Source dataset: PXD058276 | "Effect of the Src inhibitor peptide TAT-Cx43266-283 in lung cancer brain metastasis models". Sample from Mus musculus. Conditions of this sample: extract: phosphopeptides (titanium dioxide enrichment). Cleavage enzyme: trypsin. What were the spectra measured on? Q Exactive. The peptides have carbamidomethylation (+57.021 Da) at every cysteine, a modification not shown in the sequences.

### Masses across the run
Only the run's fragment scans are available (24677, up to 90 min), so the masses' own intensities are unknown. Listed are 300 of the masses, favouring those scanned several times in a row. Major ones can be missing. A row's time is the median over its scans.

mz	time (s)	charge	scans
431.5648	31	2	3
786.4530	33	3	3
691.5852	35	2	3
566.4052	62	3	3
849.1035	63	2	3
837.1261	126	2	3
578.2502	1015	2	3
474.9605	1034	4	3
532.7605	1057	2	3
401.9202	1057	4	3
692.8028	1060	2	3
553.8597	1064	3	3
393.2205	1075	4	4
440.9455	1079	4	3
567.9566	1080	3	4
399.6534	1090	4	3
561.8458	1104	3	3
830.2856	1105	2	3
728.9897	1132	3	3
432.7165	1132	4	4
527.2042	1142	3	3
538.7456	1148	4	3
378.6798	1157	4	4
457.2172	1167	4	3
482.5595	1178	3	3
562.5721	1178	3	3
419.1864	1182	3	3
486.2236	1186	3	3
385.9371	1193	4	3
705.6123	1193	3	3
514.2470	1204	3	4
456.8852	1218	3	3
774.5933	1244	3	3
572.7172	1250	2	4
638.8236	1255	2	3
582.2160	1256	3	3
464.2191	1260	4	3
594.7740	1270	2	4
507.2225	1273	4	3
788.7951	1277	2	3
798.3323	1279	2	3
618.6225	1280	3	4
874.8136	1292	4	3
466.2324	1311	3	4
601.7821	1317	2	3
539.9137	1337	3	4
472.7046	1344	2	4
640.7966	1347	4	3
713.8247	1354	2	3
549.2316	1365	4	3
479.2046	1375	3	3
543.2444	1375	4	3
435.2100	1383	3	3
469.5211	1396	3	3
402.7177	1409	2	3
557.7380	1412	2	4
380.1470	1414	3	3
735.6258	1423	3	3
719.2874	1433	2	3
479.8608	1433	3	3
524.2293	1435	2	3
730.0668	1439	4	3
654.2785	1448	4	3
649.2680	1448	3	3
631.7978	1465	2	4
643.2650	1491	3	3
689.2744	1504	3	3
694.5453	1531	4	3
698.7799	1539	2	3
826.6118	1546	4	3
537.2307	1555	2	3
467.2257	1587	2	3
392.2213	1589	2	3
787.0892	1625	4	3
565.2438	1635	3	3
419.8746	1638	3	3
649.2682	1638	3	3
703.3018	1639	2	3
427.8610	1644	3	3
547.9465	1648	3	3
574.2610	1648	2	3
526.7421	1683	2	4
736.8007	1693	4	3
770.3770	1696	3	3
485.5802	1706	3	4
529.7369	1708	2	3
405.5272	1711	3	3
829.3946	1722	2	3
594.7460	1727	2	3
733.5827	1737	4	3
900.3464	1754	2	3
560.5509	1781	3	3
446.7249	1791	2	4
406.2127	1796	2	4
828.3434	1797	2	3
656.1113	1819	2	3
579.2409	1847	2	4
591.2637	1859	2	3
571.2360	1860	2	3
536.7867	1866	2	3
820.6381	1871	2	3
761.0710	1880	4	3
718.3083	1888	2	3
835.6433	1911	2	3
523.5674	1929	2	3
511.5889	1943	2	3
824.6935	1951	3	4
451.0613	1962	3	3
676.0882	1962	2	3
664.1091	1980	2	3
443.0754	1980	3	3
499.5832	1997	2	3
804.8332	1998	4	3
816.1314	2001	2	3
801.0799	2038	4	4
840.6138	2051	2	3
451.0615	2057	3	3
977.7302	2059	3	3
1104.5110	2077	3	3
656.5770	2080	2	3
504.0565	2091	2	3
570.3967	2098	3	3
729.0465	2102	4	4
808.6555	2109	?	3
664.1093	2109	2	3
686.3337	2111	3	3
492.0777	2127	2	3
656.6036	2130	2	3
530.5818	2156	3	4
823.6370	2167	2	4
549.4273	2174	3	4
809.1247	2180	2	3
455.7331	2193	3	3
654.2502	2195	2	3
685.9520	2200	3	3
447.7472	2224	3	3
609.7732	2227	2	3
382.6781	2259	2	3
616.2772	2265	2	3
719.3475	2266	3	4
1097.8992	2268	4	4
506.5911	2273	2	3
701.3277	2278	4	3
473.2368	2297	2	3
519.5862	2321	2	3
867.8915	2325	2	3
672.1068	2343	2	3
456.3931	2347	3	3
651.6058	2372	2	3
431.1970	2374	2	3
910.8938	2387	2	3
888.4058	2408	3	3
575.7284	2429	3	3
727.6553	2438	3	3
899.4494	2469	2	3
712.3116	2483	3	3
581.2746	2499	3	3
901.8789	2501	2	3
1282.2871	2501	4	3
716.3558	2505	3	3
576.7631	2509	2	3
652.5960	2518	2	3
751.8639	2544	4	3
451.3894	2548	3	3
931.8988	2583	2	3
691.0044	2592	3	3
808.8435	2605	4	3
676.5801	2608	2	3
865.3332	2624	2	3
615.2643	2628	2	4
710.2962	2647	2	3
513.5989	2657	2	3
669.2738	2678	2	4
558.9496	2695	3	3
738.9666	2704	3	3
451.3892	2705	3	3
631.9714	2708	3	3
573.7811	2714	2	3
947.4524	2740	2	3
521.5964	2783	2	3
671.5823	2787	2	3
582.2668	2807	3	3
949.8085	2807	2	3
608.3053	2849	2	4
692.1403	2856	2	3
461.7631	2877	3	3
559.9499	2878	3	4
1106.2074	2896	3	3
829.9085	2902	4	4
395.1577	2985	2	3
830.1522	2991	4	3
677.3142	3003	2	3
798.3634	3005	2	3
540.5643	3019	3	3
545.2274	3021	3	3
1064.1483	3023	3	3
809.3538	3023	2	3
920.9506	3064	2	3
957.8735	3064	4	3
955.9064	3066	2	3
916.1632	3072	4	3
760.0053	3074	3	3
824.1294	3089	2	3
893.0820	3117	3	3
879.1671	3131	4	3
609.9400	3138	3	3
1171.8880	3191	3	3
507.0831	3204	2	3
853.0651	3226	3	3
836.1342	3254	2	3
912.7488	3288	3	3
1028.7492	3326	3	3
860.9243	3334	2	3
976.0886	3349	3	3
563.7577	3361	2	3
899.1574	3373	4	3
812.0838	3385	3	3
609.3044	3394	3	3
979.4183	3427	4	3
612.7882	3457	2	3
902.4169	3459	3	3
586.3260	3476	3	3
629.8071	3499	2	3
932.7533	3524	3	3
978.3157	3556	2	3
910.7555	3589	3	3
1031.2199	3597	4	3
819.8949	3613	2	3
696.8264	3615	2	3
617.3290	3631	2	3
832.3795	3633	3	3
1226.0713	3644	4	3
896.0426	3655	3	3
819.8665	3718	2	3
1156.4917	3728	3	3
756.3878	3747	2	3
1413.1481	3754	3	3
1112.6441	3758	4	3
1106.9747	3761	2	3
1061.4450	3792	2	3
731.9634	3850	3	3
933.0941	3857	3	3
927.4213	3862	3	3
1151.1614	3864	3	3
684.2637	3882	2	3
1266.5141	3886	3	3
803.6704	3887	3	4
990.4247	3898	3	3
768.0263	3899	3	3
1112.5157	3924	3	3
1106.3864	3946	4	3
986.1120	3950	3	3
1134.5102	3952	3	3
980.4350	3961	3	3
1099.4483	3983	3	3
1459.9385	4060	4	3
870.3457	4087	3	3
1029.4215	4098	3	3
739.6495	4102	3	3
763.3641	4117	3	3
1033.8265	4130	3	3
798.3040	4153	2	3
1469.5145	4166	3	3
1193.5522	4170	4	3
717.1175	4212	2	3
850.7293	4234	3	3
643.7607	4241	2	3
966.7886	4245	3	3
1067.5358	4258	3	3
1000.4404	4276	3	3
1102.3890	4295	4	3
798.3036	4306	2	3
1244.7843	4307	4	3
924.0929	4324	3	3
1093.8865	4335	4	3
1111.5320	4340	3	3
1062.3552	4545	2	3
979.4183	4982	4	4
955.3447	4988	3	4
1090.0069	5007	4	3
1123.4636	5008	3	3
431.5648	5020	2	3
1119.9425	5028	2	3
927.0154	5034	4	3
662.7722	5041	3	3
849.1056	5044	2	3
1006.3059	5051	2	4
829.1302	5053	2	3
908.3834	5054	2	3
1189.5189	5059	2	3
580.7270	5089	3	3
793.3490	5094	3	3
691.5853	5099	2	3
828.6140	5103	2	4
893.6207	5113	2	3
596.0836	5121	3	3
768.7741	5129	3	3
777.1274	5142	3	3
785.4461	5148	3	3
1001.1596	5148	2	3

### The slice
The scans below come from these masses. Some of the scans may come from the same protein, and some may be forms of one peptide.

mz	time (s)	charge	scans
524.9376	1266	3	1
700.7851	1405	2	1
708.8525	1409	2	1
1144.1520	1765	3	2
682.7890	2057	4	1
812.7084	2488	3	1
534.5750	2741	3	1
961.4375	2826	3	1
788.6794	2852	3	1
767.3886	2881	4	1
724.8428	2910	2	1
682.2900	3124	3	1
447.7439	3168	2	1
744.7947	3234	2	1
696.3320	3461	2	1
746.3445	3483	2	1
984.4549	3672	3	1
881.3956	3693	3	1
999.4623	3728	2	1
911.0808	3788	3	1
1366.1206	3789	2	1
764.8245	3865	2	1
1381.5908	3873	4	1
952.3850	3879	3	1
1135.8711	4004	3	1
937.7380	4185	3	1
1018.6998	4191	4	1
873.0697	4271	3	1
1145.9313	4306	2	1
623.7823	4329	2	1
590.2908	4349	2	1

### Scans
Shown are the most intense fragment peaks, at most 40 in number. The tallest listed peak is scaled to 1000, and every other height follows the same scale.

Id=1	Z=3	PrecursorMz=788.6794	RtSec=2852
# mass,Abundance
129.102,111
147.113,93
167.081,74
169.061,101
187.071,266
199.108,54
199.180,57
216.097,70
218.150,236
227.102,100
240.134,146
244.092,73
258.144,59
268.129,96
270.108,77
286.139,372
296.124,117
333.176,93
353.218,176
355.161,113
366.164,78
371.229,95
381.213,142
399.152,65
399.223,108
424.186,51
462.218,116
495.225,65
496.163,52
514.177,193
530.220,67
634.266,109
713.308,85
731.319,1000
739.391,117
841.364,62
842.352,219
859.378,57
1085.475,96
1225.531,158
Best candidate: EGVILTNENAAS(ph)PEQPGDEDAK
Confidence: 0.98
Protein: RNA cytosine C(5)-methyltransferase NSUN2 (Nsun2, Q1HFZ0)
What each peak is: 129.102 y1-H2O, 147.113 y1, 169.061 b2-H2O, 187.071 b2, 199.108 int(PE-CO), 216.097 int(TN), 218.150 y2, 227.102 int(PE), 244.092 int(NE), 258.144 a3, 268.129 b3-H2O, 270.108 int(PGD), 286.139 b3, 333.176 y3, 355.161 int(PEQ), 366.164 y7 2+, 371.229 a4, 381.213 b4-H2O, 399.152 int(PGDE), 399.223 b4, 462.218 y4, 514.177 int(PGDED), 634.266 y6, 713.308 y7-H2O, 731.319 y7, 841.364 y8-H2O, 842.352 y8-NH3, 859.378 y8, 1085.475 y10, 1225.531 y12-H3PO4

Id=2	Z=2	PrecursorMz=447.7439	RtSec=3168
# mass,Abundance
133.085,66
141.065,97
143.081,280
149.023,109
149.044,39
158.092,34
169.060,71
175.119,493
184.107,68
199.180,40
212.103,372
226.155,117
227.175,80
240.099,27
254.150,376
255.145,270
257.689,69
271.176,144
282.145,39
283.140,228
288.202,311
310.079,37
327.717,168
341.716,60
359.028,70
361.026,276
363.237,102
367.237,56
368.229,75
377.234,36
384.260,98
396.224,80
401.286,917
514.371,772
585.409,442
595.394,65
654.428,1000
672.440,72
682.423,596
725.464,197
Best candidate: AAS(ph)ALLLR
Confidence: 0.99
Protein: Iron-sulfur cluster assembly enzyme ISCU (Iscu, Q9D7P6)
What each peak is: 143.081 b2, 158.092 y1-NH3, 175.119 y1, 199.180 int(LL-CO), 212.103 b3-H3PO4, 227.175 int(LL), 257.689 y4 2+, 271.176 y2-NH3, 283.140 b4-H3PO4, 288.202 y2, 310.079 b3, 327.717 y6-H3PO4 2+, 363.237 y7-H3PO4 2+, 384.260 y3-NH3, 396.224 b5-H3PO4, 401.286 y3, 514.371 y4, 585.409 y5, 654.428 y6-H3PO4, 725.464 y7-H3PO4

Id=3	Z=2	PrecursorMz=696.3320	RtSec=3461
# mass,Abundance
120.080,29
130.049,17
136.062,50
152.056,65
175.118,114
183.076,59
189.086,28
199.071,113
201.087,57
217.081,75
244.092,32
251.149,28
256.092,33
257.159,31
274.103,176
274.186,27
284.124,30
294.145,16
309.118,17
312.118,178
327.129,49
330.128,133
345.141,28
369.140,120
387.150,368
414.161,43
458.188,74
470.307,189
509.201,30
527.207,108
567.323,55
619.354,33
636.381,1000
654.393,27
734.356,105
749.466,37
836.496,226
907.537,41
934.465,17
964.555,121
Best candidate: (ac)-ASEGASIPS(ph)PVVR
Confidence: 0.99
Protein: Tripartite motif-containing protein 2 (Trim2, Q9ESN6)
What each peak is: 175.118 y1, 183.076 b2-H2O, 189.086 int(SE-CO), 199.071 int(SE-H2O), 201.087 b2, 217.081 int(SE), 256.092 int(SEG-H2O), 257.159 y2-NH3, 274.103 int(SEG), 274.186 y2, 312.118 b3-H2O, 330.128 b3, 345.141 int(SEGA), 369.140 b4-H2O, 387.150 b4, 458.188 b5, 470.307 y4, 527.207 b6-H2O, 636.381 y6-H3PO4, 734.356 y6, 749.466 y7-H3PO4, 836.496 y8-H3PO4, 907.537 y9-H3PO4, 934.465 y8, 964.555 y10-H3PO4

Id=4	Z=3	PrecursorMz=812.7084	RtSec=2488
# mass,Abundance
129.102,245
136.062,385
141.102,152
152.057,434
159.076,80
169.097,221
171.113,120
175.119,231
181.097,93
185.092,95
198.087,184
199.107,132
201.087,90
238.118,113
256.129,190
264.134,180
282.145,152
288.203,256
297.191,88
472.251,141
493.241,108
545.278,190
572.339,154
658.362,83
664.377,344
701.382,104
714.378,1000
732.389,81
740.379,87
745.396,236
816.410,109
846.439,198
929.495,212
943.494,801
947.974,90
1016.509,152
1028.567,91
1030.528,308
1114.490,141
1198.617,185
Best candidate: AAPTTSSSSS(ph)PPSPASPTSLNQGAR
Confidence: 0.35
Close rivals: AAPTTS(ph)SSSSPPSPASPTSLNQGAR (0.10); AAPTTSS(ph)SSSPPSPASPTSLNQGAR (0.10); AAPTTSSSS(ph)SPPSPASPTSLNQGAR (0.10)
Localization is not certain.
Protein: Sickle tail protein (Skt, A2AQ25), if the peptide is right
What each peak is under the best match: 175.119 y1, 238.118 int(SPA-H2O), 256.129 int(SPA), 264.134 int(PPS-H2O), 282.145 int(PPS), 472.251 y9 2+, 545.278 y5, 658.362 y6, 740.379 y15 2+, 745.396 y7, 846.439 y8, 943.494 y9, 1030.528 y10, 1198.617 y12

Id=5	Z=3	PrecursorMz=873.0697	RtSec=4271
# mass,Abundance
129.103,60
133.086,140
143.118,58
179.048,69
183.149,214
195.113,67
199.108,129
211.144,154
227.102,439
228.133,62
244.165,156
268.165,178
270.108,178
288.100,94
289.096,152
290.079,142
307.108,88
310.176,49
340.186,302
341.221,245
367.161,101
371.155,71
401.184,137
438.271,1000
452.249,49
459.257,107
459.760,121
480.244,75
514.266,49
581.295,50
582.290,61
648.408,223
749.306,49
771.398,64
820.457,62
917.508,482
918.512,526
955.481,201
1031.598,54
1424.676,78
Best candidate: S(ph)MSLIPTSPQAPGEWPSPEELGAR
Confidence: 0.50
Close rivals: SMSLIPTS(ph)PQAPGEWPSPEELGAR (0.20); SMS(ph)LIPTSPQAPGEWPSPEELGAR (0.20)
Localization is not certain.
Protein: Protein Smaug homolog 2 (Samd4b, Q80XS6)
What each peak is under the best match: 288.100 b3-H3PO4, 401.184 b4-H3PO4, 514.266 b5-H3PO4, 771.398 y7, 955.481 y9, 1424.676 y13

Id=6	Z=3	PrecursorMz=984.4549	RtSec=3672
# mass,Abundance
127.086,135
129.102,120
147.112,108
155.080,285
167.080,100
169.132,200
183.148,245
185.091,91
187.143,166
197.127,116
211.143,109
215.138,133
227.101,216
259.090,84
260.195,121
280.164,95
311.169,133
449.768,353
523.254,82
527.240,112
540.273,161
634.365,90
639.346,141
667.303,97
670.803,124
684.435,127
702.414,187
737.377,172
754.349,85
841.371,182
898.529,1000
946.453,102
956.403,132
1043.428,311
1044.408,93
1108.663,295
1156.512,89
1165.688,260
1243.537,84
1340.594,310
Best candidate: AQLLHALS(ph)LDEGGPEPSLSDSSSGGSFGR
Confidence: 0.90
Protein: NEDD4-binding protein 3 (N4bp3, Q8C7U1)
What each peak is: 523.254 y5, 634.365 b6, 667.303 y7, 670.803 y14 2+, 754.349 y8, 841.371 y9, 946.453 b18-NH3 2+, 956.403 y10, 1043.428 y11, 1156.512 y12, 1243.537 y13, 1340.594 y14

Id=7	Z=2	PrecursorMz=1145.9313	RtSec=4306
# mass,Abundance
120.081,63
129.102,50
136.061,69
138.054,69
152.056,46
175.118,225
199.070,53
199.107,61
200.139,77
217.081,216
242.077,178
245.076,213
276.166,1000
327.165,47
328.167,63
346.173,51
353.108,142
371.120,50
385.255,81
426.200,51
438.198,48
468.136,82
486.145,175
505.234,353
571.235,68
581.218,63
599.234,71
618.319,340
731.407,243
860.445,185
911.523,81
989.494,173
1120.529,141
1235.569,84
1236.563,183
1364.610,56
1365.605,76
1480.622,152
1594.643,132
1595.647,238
Best candidate: DEGS(ph)DIDDEDMEELLNDTR
Confidence: 0.99
Protein: ATP-dependent RNA helicase DDX55 (Ddx55, Q6ZPL9)
What each peak is: 175.118 y1, 217.081 a2, 245.076 b2, 276.166 y2, 371.120 b4-H3PO4, 486.145 b5-H3PO4, 505.234 y4, 599.234 b6-H3PO4, 618.319 y5, 731.407 y6, 860.445 y7, 989.494 y8, 1120.529 y9, 1235.569 y10, 1364.610 y11, 1365.605 y11 isotope, 1594.643 y13, 1595.647 y13 isotope

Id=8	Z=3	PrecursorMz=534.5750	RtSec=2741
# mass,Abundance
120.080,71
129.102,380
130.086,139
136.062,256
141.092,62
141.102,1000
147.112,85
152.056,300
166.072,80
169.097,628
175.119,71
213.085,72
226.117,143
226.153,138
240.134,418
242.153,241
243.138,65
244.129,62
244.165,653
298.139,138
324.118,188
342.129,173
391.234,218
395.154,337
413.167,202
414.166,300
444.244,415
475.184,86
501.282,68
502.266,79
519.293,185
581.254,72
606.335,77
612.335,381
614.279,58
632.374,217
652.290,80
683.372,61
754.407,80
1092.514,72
Best candidate: S(ph)VDKSDEELQFPK
Confidence: 0.95
Protein: Protein spire homolog 1 (Spire1, Q52KF3)
What each peak is: 120.080 imm(F), 129.102 y1-H2O, 130.086 y1-NH3, 147.112 y1, 169.097 b2-H3PO4, 226.153 y2-H2O, 244.165 y2, 391.234 y3, 501.282 y4-H2O, 502.266 y4-NH3, 519.293 y4, 614.279 b6-H3PO4, 632.374 y5, 1092.514 y9

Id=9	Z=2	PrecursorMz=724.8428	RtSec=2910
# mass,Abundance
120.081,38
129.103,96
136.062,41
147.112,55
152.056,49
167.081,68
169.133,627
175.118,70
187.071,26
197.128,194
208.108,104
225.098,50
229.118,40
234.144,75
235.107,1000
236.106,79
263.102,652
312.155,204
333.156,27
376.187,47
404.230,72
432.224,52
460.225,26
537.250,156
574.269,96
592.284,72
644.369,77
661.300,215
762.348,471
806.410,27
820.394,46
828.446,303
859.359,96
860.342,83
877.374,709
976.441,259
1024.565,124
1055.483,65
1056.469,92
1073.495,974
Best candidate: DFLPVDTSNNNGR
Confidence: 0.99
Protein: Receptor-type tyrosine-protein phosphatase delta (Ptprd, Q64487)
What each peak is: 120.081 imm(F), 169.133 int(PV-CO), 175.118 y1, 197.128 int(PV), 235.107 a2, 263.102 b2, 312.155 int(PVD), 376.187 b3, 460.225 y4, 537.250 y10 2+, 574.269 y5, 661.300 y6, 762.348 y7, 859.359 y8-H2O, 860.342 y8-NH3, 877.374 y8, 976.441 y9, 1055.483 y10-H2O, 1056.469 y10-NH3, 1073.495 y10

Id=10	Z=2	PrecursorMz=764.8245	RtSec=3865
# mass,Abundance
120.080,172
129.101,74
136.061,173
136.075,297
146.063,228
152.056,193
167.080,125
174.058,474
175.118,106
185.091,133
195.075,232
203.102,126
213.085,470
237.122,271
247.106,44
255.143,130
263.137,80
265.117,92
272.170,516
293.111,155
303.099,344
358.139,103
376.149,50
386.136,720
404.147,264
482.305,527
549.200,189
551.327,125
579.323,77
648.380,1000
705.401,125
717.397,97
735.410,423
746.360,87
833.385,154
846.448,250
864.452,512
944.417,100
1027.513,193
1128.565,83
Best candidate: (ac)-METYESPS(ph)PLPR
Confidence: 0.99
Protein: Microprocessor complex subunit DGCR8 (Dgcr8, Q9EQM6)
What each peak is: 136.075 imm(Y), 146.063 a1, 167.080 int(SP-H2O), 174.058 b1, 175.118 y1, 185.091 int(SP), 237.122 int(TY-CO), 247.106 int(TY-H2O), 255.143 y2-NH3, 265.117 int(TY), 272.170 y2, 293.111 int(YE), 303.099 b2, 376.149 a3, 386.136 b3-H2O, 404.147 b3, 482.305 y4, 549.200 b4-H2O, 551.327 y5-H3PO4, 648.380 y6-H3PO4, 735.410 y7-H3PO4, 746.360 y6, 833.385 y7, 864.452 y8-H3PO4, 944.417 y8-H2O, 1027.513 y9-H3PO4, 1128.565 y10-H3PO4

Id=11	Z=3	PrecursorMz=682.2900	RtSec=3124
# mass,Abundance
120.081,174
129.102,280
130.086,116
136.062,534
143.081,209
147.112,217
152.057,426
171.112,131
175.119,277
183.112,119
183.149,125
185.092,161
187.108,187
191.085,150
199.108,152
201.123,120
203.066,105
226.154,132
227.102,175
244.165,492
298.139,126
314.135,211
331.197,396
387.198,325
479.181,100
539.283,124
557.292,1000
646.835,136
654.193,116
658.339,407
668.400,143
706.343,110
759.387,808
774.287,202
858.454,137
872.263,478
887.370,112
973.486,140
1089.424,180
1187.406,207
Best candidate: SMSHS(ph)FDLSDVTTPESPK
Confidence: 0.35
Close rivals: S(ph)MSHSFDLSDVTTPESPK (0.30); SMS(ph)HSFDLSDVTTPESPK (0.30)
Localization is not certain.
Protein: Protein spire homolog 1 (Spire1, Q52KF3)
What each peak is under the best match: 120.081 imm(F), 129.102 y1-H2O, 130.086 y1-NH3, 147.112 y1, 171.112 int(TP-CO), 183.112 int(LS-H2O), 185.092 int(SP), 191.085 a2, 199.108 int(TP), 201.123 int(LS), 203.066 int(SD), 226.154 y2-H2O, 227.102 int(PE), 244.165 y2, 314.135 int(PES), 331.197 y3, 539.283 y5-H2O, 557.292 y5, 658.339 y6, 759.387 y7, 774.287 b7-H3PO4, 858.454 y8, 872.263 b7, 887.370 b8-H3PO4, 973.486 y9, 1089.424 b10-H3PO4, 1187.406 b10

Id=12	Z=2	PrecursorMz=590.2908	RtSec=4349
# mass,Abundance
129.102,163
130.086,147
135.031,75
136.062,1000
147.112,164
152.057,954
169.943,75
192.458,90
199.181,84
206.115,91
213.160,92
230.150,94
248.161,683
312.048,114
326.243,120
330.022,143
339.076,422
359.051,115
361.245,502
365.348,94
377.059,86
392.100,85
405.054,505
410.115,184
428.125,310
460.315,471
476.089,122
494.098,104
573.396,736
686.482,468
Best candidate: no reliable match

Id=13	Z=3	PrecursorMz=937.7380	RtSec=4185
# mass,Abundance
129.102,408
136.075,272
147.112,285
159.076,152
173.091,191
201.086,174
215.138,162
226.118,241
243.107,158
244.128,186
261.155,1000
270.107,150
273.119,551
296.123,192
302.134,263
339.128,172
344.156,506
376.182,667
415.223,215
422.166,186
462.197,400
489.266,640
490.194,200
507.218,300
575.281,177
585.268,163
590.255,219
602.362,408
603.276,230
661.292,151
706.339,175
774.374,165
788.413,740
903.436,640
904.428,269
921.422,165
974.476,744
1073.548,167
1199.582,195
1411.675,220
Best candidate: TGNAYLTAELST(ph)PDGS(ph)VADGEILDNK
Confidence: 0.55
Close rivals: TGNAYLTAELS(ph)TPDGS(ph)VADGEILDNK (0.40)
Localization is not certain.
Protein: Tripartite motif-containing protein 2 (Trim2, Q9ESN6)
What each peak is under the best match: 129.102 y1-H2O, 136.075 imm(Y), 147.112 y1, 159.076 b2, 173.091 int(TA), 201.086 int(AE), 215.138 int(LT), 243.107 int(GNA), 244.128 y2-NH3, 261.155 y2, 270.107 int(PDG), 273.119 b3, 302.134 int(TAE), 344.156 b4, 376.182 y3, 489.266 y4, 490.194 b5-NH3, 507.218 b5, 603.276 b6-NH3, 706.339 y14-H3PO4 2+, 774.374 b8-H2O, 788.413 y7, 903.436 y8, 921.422 b9, 974.476 y9, 1073.548 y10, 1199.582 y12-H3PO4, 1411.675 y14-H3PO4

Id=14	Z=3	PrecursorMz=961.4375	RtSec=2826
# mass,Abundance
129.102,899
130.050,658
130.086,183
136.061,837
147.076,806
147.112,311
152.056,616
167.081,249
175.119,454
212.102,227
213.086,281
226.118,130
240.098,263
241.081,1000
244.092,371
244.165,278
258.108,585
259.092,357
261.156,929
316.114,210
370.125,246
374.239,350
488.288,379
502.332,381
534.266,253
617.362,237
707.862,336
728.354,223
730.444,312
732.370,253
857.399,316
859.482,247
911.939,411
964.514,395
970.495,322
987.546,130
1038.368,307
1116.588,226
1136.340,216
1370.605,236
Best candidate: GDAAGDKLELSEDS(ph)PNSEQELDKIGGK
Confidence: 0.65
Close rivals: GDAAGDKLELS(ph)EDSPNSEQELDKIGGK (0.30)
Localization is not certain.
Protein: Sickle tail protein (Skt, A2AQ25)
What each peak is under the best match: 129.102 y1-H2O, 130.086 y1-NH3, 147.112 y1, 244.092 b3, 258.108 int(DAA), 261.156 y3, 374.239 y4, 502.332 y5, 617.362 y6, 707.862 y13 2+, 728.354 b8, 730.444 y7, 857.399 b9, 859.482 y8, 987.546 y9, 1116.588 y10, 1370.605 b14-H3PO4

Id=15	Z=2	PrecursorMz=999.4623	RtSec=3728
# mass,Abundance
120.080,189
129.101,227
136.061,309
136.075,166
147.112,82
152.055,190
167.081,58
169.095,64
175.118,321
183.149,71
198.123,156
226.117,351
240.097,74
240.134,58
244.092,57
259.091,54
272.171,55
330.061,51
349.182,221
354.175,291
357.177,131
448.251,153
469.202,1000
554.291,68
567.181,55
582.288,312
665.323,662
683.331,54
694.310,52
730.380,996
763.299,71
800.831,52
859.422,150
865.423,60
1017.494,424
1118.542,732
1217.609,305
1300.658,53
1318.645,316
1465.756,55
Best candidate: no peptide assigned

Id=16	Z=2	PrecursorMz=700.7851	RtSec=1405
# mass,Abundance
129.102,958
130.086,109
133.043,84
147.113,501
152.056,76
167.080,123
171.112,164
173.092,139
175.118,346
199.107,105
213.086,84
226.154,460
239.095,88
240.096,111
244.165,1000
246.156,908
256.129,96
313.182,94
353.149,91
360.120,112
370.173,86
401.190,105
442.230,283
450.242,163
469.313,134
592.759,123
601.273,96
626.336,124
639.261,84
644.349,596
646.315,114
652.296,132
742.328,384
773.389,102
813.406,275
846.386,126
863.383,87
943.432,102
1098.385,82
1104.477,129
Best candidate: TPGNCEPPHS(ph)PK
Confidence: 0.99
Protein: Protein cordon-bleu (Cobl, Q5NBX1)
What each peak is: 129.102 y1-H2O, 130.086 y1-NH3, 133.043 imm(C(cam)), 147.113 y1, 171.112 a2, 199.107 b2, 226.154 y2-H2O, 244.165 y2, 256.129 b3, 313.182 y3-H3PO4, 353.149 b4-NH3, 370.173 b4, 450.242 y4-H3PO4, 601.273 y11-H3PO4 2+, 644.349 y6-H3PO4, 742.328 y6, 773.389 y7-H3PO4, 1104.477 y10-H3PO4

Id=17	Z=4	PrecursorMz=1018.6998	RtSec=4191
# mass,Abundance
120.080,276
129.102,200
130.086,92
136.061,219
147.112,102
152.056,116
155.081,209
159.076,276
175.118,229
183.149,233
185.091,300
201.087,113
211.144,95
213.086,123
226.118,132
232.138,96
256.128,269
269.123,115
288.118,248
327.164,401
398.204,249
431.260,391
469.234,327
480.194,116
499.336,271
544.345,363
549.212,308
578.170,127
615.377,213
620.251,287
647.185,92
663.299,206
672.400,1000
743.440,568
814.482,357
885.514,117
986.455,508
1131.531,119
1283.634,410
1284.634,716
Best candidate: SAELDFPLEEPDS(ph)MGGDSGSMDEKDPLGAEAAAGALGQVK
Confidence: 0.30
Close rivals: SAELDFPLEEPDSMGGDS(ph)GSMDEKDPLGAEAAAGALGQVK (0.30); SAELDFPLEEPDSMGGDSGS(ph)MDEKDPLGAEAAAGALGQVK (0.30)
Localization is not certain.
Protein: Microprocessor complex subunit DGCR8 (Dgcr8, Q9EQM6)
What each peak is under the best match: 120.080 imm(F), 129.102 y1-H2O, 130.086 y1-NH3, 147.112 y1, 159.076 b2, 183.149 int(PL-CO), 185.091 int(PD-CO), 201.087 int(AE), 211.144 int(PL), 213.086 int(PD), 288.118 b3, 431.260 y4, 544.345 y5, 615.377 y6, 663.299 b6, 672.400 y7, 743.440 y8, 814.482 y9, 885.514 y10, 1131.531 b10

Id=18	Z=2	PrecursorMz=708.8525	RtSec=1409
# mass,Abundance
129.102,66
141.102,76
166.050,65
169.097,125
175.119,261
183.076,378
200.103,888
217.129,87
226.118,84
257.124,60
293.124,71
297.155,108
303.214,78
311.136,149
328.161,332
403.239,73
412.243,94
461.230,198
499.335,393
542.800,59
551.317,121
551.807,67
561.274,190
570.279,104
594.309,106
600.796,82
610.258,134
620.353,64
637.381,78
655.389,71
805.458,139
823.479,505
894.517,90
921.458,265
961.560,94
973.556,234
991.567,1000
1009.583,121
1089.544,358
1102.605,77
Best candidate: AQQPAPASS(ph)PVKR
Confidence: 0.90
Close rivals: AQQPAPAS(ph)SPVKR (0.10)
Localization is not certain.
Protein: Myocardin-related transcription factor A (Mrtfa, Q8K4J6)
What each peak is under the best match: 141.102 int(PA-CO), 169.097 int(PA), 175.119 y1, 183.076 b2-NH3, 200.103 b2, 226.118 int(QP), 257.124 int(QQ), 297.155 int(QPA), 303.214 y2, 311.136 b3-NH3, 328.161 b3, 412.243 y8-H3PO4 2+, 461.230 y8 2+, 499.335 y4, 600.796 y11-NH3 2+, 655.389 y6-H3PO4, 823.479 y8-H3PO4, 894.517 y9-H3PO4, 921.458 y8, 991.567 y10-H3PO4, 1089.544 y10

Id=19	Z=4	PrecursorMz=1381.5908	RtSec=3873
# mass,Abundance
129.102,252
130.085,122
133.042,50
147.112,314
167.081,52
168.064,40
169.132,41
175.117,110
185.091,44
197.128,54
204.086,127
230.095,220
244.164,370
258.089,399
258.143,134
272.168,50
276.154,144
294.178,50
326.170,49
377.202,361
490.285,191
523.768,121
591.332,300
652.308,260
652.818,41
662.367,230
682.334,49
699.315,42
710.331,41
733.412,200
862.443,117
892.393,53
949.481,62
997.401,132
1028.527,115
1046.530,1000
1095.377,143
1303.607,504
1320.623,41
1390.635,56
Best candidate: no peptide assigned

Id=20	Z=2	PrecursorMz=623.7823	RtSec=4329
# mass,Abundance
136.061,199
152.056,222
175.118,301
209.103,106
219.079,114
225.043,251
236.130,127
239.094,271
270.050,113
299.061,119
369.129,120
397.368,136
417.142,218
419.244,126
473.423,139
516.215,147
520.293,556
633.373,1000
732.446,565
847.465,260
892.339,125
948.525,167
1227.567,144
Best candidate: S(ph)MTDVLTMLR
Confidence: 0.70
Close rivals: SMT(ph)DVLTMLR (0.25)
Localization is not certain.
Protein: Sickle tail protein (Skt, A2AQ25)
What each peak is under the best match: 175.118 y1, 417.142 b4-H3PO4, 419.244 y3, 516.215 b5-H3PO4, 520.293 y4, 633.373 y5, 732.446 y6, 847.465 y7, 948.525 y8

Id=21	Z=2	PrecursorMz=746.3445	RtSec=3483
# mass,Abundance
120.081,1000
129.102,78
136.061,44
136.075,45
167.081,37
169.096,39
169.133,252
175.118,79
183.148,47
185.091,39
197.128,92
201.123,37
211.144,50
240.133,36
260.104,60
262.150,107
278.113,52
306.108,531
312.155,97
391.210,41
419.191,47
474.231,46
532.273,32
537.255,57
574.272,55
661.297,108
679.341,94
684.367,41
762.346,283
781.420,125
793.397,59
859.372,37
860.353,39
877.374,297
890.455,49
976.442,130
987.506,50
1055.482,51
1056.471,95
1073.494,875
Against scan 9, this peptide measures about 43.00 Da heavier. Shared peaks include scan 9's y1, y5, y6, y7, y8, y9, y10 and y10 2+. Shifted by that mass: scan 9's b2 to 306.108, b3 to 419.191.
Best candidate: (carb)-DFLPVDTSNNNGR
Confidence: 0.85
Protein: Receptor-type tyrosine-protein phosphatase delta (Ptprd, Q64487)
What each peak is: 120.081 imm(F), 169.133 int(PV-CO), 175.118 y1, 183.148 int(LP-CO), 197.128 int(PV), 211.144 int(LP), 278.113 a2, 306.108 b2, 312.155 int(PVD), 419.191 b3, 537.255 y10 2+, 574.272 y5, 661.297 y6, 762.346 y7, 860.353 y8-NH3, 877.374 y8, 976.442 y9, 1055.482 y10-H2O, 1056.471 y10-NH3, 1073.494 y10

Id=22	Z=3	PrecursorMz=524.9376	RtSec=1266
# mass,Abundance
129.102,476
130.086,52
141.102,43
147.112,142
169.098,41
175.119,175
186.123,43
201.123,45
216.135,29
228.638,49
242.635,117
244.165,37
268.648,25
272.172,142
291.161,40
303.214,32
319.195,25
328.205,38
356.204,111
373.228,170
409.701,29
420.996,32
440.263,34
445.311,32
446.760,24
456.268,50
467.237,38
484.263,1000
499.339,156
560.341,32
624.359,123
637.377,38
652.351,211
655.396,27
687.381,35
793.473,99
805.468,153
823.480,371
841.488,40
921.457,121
Compared with scan 18, this peptide measures about 156.10 Da heavier. Recurring here: scan 18's y1, y2, y4 and y8. Shifted by that mass: that scan's b2 to 356.204 (b3 here), b3 to 484.263 (b4 here).
Best candidate: RAQQPAPASS(ph)PVKR
Confidence: 0.75
Close rivals: RAQQPAPAS(ph)SPVKR (0.25)
Localization is not certain.
Protein: Myocardin-related transcription factor A (Mrtfa, Q8K4J6)
What each peak is under the best match: 141.102 int(PA-CO), 169.098 int(PA), 175.119 y1, 242.635 b4 2+, 291.161 b5 2+, 303.214 y2, 356.204 b3, 456.268 a4, 467.237 b4-NH3, 484.263 b4, 499.339 y4, 624.359 a6, 652.351 b6, 655.396 y6-H3PO4, 823.480 y8-H3PO4, 921.457 y8

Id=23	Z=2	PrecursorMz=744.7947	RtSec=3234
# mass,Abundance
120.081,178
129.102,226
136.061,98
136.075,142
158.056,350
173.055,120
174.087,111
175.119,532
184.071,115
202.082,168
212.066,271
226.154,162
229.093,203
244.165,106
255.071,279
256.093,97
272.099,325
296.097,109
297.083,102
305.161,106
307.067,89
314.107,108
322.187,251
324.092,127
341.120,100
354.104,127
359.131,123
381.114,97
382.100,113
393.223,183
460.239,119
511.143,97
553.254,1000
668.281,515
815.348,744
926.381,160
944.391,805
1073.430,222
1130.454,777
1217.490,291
Best candidate: (carb)-NNSGEEFDCAFR
Confidence: 0.90
Protein: RNA cytosine C(5)-methyltransferase NSUN2 (Nsun2, Q1HFZ0)
What each peak is: 120.081 imm(F), 158.056 b1, 174.087 int(NS-CO), 175.119 y1, 184.071 int(NS-H2O), 202.082 int(NS), 255.071 b2-NH3, 272.099 b2, 305.161 y2-NH3, 322.187 y2, 341.120 b3-H2O, 359.131 b3, 393.223 y3, 553.254 y4, 668.281 y5, 815.348 y6, 926.381 y7-H2O, 944.391 y7, 1073.430 y8, 1130.454 y9, 1217.490 y10

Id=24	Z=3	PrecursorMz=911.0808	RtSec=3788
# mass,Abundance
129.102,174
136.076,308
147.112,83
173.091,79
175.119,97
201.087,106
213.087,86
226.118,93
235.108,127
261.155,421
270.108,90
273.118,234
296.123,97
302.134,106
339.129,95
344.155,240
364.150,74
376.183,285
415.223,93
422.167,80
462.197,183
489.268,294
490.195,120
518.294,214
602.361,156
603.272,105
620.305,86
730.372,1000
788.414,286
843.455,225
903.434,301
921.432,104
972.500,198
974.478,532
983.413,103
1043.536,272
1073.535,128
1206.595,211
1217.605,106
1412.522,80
Best candidate: TGNAYLTAELST(ph)PDGSVADGEILDNK
Confidence: 0.60
Close rivals: TGNAYLTAELS(ph)TPDGSVADGEILDNK (0.35)
Localization is not certain.
Protein: Tripartite motif-containing protein 2 (Trim2, Q9ESN6)
What each peak is under the best match: 129.102 y1-H2O, 136.076 imm(Y), 147.112 y1, 173.091 int(TA), 201.087 int(AE), 213.087 int(PD), 235.108 int(AY), 261.155 y2, 270.108 int(PDG), 273.118 b3, 302.134 int(TAE), 344.155 b4, 376.183 y3, 489.268 y4, 490.195 b5-NH3, 602.361 y5, 603.272 b6-NH3, 620.305 b6, 788.414 y7, 903.434 y8, 921.432 b9, 974.478 y9, 1073.535 y10, 1217.605 y12

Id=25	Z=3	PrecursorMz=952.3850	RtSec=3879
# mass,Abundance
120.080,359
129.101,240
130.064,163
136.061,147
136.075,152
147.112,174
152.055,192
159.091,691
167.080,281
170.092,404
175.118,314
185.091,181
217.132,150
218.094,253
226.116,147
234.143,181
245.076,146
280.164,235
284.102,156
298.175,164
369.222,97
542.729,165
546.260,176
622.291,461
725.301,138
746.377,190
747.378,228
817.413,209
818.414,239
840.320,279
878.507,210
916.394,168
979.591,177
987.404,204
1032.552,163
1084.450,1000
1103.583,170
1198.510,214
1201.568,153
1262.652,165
Best candidate: TS(ph)QQNVSNASEGSTWNPFDDDNFSK
Confidence: 0.25
Close rivals: TSQQNVS(ph)NASEGSTWNPFDDDNFSK (0.20); TSQQNVSNASEGS(ph)TWNPFDDDNFSK (0.10); T(ph)SQQNVSNASEGSTWNPFDDDNFSK (0.10)
Localization is not certain.
Protein: AP2-associated protein kinase 1 (Aak1, Q3UHJ0), if the peptide is right
What each peak is under the best match: 120.080 imm(F), 129.101 y1-H2O, 147.112 y1, 159.091 imm(W), 234.143 y2, 542.729 y9 2+, 725.301 y6, 987.404 y8, 1084.450 y9

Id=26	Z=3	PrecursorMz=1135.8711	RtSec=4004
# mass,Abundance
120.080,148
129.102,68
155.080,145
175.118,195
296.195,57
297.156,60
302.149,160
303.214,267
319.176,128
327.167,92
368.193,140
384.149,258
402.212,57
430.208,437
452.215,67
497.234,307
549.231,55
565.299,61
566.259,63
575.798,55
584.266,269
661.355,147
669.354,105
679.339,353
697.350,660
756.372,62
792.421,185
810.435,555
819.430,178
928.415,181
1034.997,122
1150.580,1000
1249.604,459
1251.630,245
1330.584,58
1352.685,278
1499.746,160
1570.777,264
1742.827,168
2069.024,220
Best candidate: LGGS(ph)AESLIPGFQPTQGDAFTTPSFSAGTAEKR
Confidence: 0.65
Close rivals: LGGSAES(ph)LIPGFQPTQGDAFTTPSFSAGTAEKR (0.35)
Localization is not certain.
Protein: AP2-associated protein kinase 1 (Aak1, Q3UHJ0)
What each peak is under the best match: 120.080 imm(F), 155.080 int(PG), 175.118 y1, 297.156 b4-H3PO4, 302.149 int(PGF), 303.214 y2, 327.167 int(QPT), 368.193 b5-H3PO4, 430.208 int(PGFQ), 497.234 b6-H3PO4, 575.798 y11 2+, 584.266 b7-H3PO4, 661.355 y6, 697.350 b8-H3PO4, 810.435 b9-H3PO4, 819.430 y8, 1034.997 y20 2+, 1150.580 y11, 1249.604 y24 2+, 1251.630 y12, 1352.685 y13, 1499.746 y14, 1570.777 y15, 1742.827 y17, 2069.024 y20

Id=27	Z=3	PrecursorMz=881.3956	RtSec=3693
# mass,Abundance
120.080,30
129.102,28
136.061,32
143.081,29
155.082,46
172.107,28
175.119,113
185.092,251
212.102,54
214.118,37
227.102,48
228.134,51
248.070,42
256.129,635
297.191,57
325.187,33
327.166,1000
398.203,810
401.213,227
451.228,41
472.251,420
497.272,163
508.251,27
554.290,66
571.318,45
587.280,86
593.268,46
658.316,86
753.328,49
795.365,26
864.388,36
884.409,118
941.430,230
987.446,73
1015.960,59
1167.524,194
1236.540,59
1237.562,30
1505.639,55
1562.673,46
Best candidate: LGPGFEPNGS(ph)FPAGSEVKVS(ph)VHNR
Confidence: 0.15
Close rivals: LGPGFEPNGSFPAGS(ph)EVKVS(ph)VHNR (0.10)
Localization is not certain.
Protein: Aminopeptidase NAALADL1 (Naaladl1, Q7M758), if the peptide is right
What each peak is under the best match: 120.080 imm(F), 175.119 y1, 297.191 a4, 325.187 b4, 451.228 y7-H2O 2+, 472.251 b5, 795.365 b8-NH3, 1236.540 y22 2+

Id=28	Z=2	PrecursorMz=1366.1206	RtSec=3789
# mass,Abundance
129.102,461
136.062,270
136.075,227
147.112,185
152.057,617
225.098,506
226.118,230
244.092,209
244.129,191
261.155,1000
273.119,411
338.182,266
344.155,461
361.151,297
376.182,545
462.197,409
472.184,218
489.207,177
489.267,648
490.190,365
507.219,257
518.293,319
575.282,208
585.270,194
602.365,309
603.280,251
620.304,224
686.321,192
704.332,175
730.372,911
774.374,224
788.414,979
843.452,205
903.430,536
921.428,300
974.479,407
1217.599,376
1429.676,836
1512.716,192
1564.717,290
Best candidate: TGNAYLTAELST(ph)PDGSVADGEILDNK
Confidence: 0.85
Close rivals: TGNAYLTAELS(ph)TPDGSVADGEILDNK (0.10)
Localization is not certain.
Protein: Tripartite motif-containing protein 2 (Trim2, Q9ESN6)
What each peak is under the best match: 129.102 y1-H2O, 136.075 imm(Y), 147.112 y1, 244.092 int(ADG), 244.129 y2-NH3, 261.155 y2, 273.119 b3, 344.155 b4, 376.182 y3, 489.207 b5-H2O, 489.267 y4, 490.190 b5-NH3, 507.219 b5, 603.280 b6-NH3, 620.304 b6, 774.374 b8-H2O, 788.414 y7, 921.428 b9, 974.479 y9, 1217.599 y12, 1429.676 y14, 1512.716 y15-H3PO4

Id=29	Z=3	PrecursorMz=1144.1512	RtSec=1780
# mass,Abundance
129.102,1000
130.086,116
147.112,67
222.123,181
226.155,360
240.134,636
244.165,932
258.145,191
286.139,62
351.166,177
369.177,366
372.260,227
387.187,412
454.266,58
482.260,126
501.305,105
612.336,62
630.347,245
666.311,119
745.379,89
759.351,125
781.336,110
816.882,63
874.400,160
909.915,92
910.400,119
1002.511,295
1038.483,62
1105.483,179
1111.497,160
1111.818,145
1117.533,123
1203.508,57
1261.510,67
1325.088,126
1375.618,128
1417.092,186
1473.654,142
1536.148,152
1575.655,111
Best candidate: unidentified

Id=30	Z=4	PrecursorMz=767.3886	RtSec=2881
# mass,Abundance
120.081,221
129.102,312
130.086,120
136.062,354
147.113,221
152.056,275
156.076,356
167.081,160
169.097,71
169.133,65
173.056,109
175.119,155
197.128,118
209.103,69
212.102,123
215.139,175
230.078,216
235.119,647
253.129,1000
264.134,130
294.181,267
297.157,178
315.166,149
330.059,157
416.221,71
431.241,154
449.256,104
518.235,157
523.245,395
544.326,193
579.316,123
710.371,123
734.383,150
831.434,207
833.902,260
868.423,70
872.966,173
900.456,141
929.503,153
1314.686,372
Best candidate: GDGLVAPRPGSVAHPPHVIPNS(ph)PPSTPVPH
Confidence: 0.90
Protein: Sickle tail protein (Skt, A2AQ25)
What each peak is: 156.076 y1, 173.056 b2, 230.078 b3, 235.119 y2-H2O, 253.129 y2, 294.181 int(PVP), 315.166 int(GSVA), 416.221 y8 2+, 431.241 y4-H2O, 449.256 y4, 544.326 int(PPHVI), 579.316 int(PPSTPV), 734.383 y7, 831.434 y8, 868.423 y16-NH3 2+, 872.966 b18 2+, 900.456 y9-H3PO4, 929.503 b19 2+, 1314.686 b14

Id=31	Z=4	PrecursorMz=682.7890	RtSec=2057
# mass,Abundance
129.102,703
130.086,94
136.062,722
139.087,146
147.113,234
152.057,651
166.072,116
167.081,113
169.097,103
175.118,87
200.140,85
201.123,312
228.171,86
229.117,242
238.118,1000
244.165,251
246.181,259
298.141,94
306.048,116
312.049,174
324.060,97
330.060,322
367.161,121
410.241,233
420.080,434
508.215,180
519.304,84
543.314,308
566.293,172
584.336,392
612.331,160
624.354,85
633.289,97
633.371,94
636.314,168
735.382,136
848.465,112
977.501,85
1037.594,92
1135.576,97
Best candidate: unknown

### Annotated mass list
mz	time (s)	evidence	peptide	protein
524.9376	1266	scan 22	RAQQPAPASS(ph)PVKR (site uncertain)	Mrtfa
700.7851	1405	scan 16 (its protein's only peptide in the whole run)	TPGNCEPPHS(ph)PK	Cobl (rests on one peptide)
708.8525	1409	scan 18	AQQPAPASS(ph)PVKR (site uncertain)	Mrtfa
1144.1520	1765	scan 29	unknown	-
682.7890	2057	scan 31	unknown	-
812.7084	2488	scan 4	AAPTTSSSSS(ph)PPSPASPTSLNQGAR (only a guess)	Skt, if the peptide is right
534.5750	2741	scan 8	S(ph)VDKSDEELQFPK	Spire1
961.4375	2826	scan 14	GDAAGDKLELSEDS(ph)PNSEQELDKIGGK (site uncertain)	Skt
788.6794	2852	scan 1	EGVILTNENAAS(ph)PEQPGDEDAK	Nsun2
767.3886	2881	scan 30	GDGLVAPRPGSVAHPPHVIPNS(ph)PPSTPVPH	Skt
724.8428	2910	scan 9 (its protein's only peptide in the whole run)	DFLPVDTSNNNGR	Ptprd (rests on one peptide)
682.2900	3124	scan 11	SMSHS(ph)FDLSDVTTPESPK (site uncertain)	Spire1
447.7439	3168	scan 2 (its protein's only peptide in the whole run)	AAS(ph)ALLLR	Iscu (rests on one peptide)
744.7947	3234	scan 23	(carb)-NNSGEEFDCAFR	Nsun2
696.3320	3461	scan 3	(ac)-ASEGASIPS(ph)PVVR	Trim2
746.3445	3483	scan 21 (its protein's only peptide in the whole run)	(carb)-DFLPVDTSNNNGR	Ptprd (rests on one peptide)
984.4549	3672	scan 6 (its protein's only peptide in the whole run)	AQLLHALS(ph)LDEGGPEPSLSDSSSGGSFGR	N4bp3 (rests on one peptide)
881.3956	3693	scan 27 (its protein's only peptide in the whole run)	LGPGFEPNGS(ph)FPAGSEVKVS(ph)VHNR (only a guess)	Naaladl1, if the peptide is right (rests on one peptide)
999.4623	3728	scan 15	unknown	-
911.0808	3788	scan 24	TGNAYLTAELST(ph)PDGSVADGEILDNK (site uncertain)	Trim2
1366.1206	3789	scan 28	TGNAYLTAELST(ph)PDGSVADGEILDNK (site uncertain)	Trim2
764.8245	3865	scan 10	(ac)-METYESPS(ph)PLPR	Dgcr8
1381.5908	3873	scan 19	unknown	-
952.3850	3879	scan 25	TS(ph)QQNVSNASEGSTWNPFDDDNFSK (only a guess)	Aak1, if the peptide is right
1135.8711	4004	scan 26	LGGS(ph)AESLIPGFQPTQGDAFTTPSFSAGTAEKR (site uncertain)	Aak1
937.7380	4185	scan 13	TGNAYLTAELST(ph)PDGS(ph)VADGEILDNK (site uncertain)	Trim2
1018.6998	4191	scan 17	SAELDFPLEEPDS(ph)MGGDSGSMDEKDPLGAEAAAGALGQVK (site uncertain)	Dgcr8
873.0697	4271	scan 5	S(ph)MSLIPTSPQAPGEWPSPEELGAR (site uncertain)	Samd4b
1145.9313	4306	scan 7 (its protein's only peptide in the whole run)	DEGS(ph)DIDDEDMEELLNDTR	Ddx55 (rests on one peptide)
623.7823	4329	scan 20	S(ph)MTDVLTMLR (site uncertain)	Skt
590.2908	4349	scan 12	unknown	-

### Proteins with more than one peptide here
- Scans 1 and 23: 2 peptides of RNA cytosine C(5)-methyltransferase NSUN2 (Nsun2, Q1HFZ0). These scans cover residues 590-601 and 712-733 of its 757 residues.
- Scans 3, 13, 24 and 28: 2 peptides of Tripartite motif-containing protein 2 (Trim2, Q9ESN6). These scans cover residues 2-14 and 360-385 of its 744 residues.
- Scans 8 and 11: 2 peptides of Protein spire homolog 1 (Spire1, Q52KF3). These scans cover residues 243-260 and 520-532 of its 598 residues.
- Scans 10 and 17: 2 peptides of Microprocessor complex subunit DGCR8 (Dgcr8, Q9EQM6). These scans cover residues 1-12 and 385-424 of its 773 residues.
- Scans 14, 20 and 30: 3 peptides of Sickle tail protein (Skt, A2AQ25). These scans cover residues 292-321, 809-818 and 1022-1048 of its 1946 residues. Scan 4 may belong here too.
- Scans 18 and 22: 2 peptides of Myocardin-related transcription factor A (Mrtfa, Q8K4J6). These scans cover residues 597-610 of its 964 residues.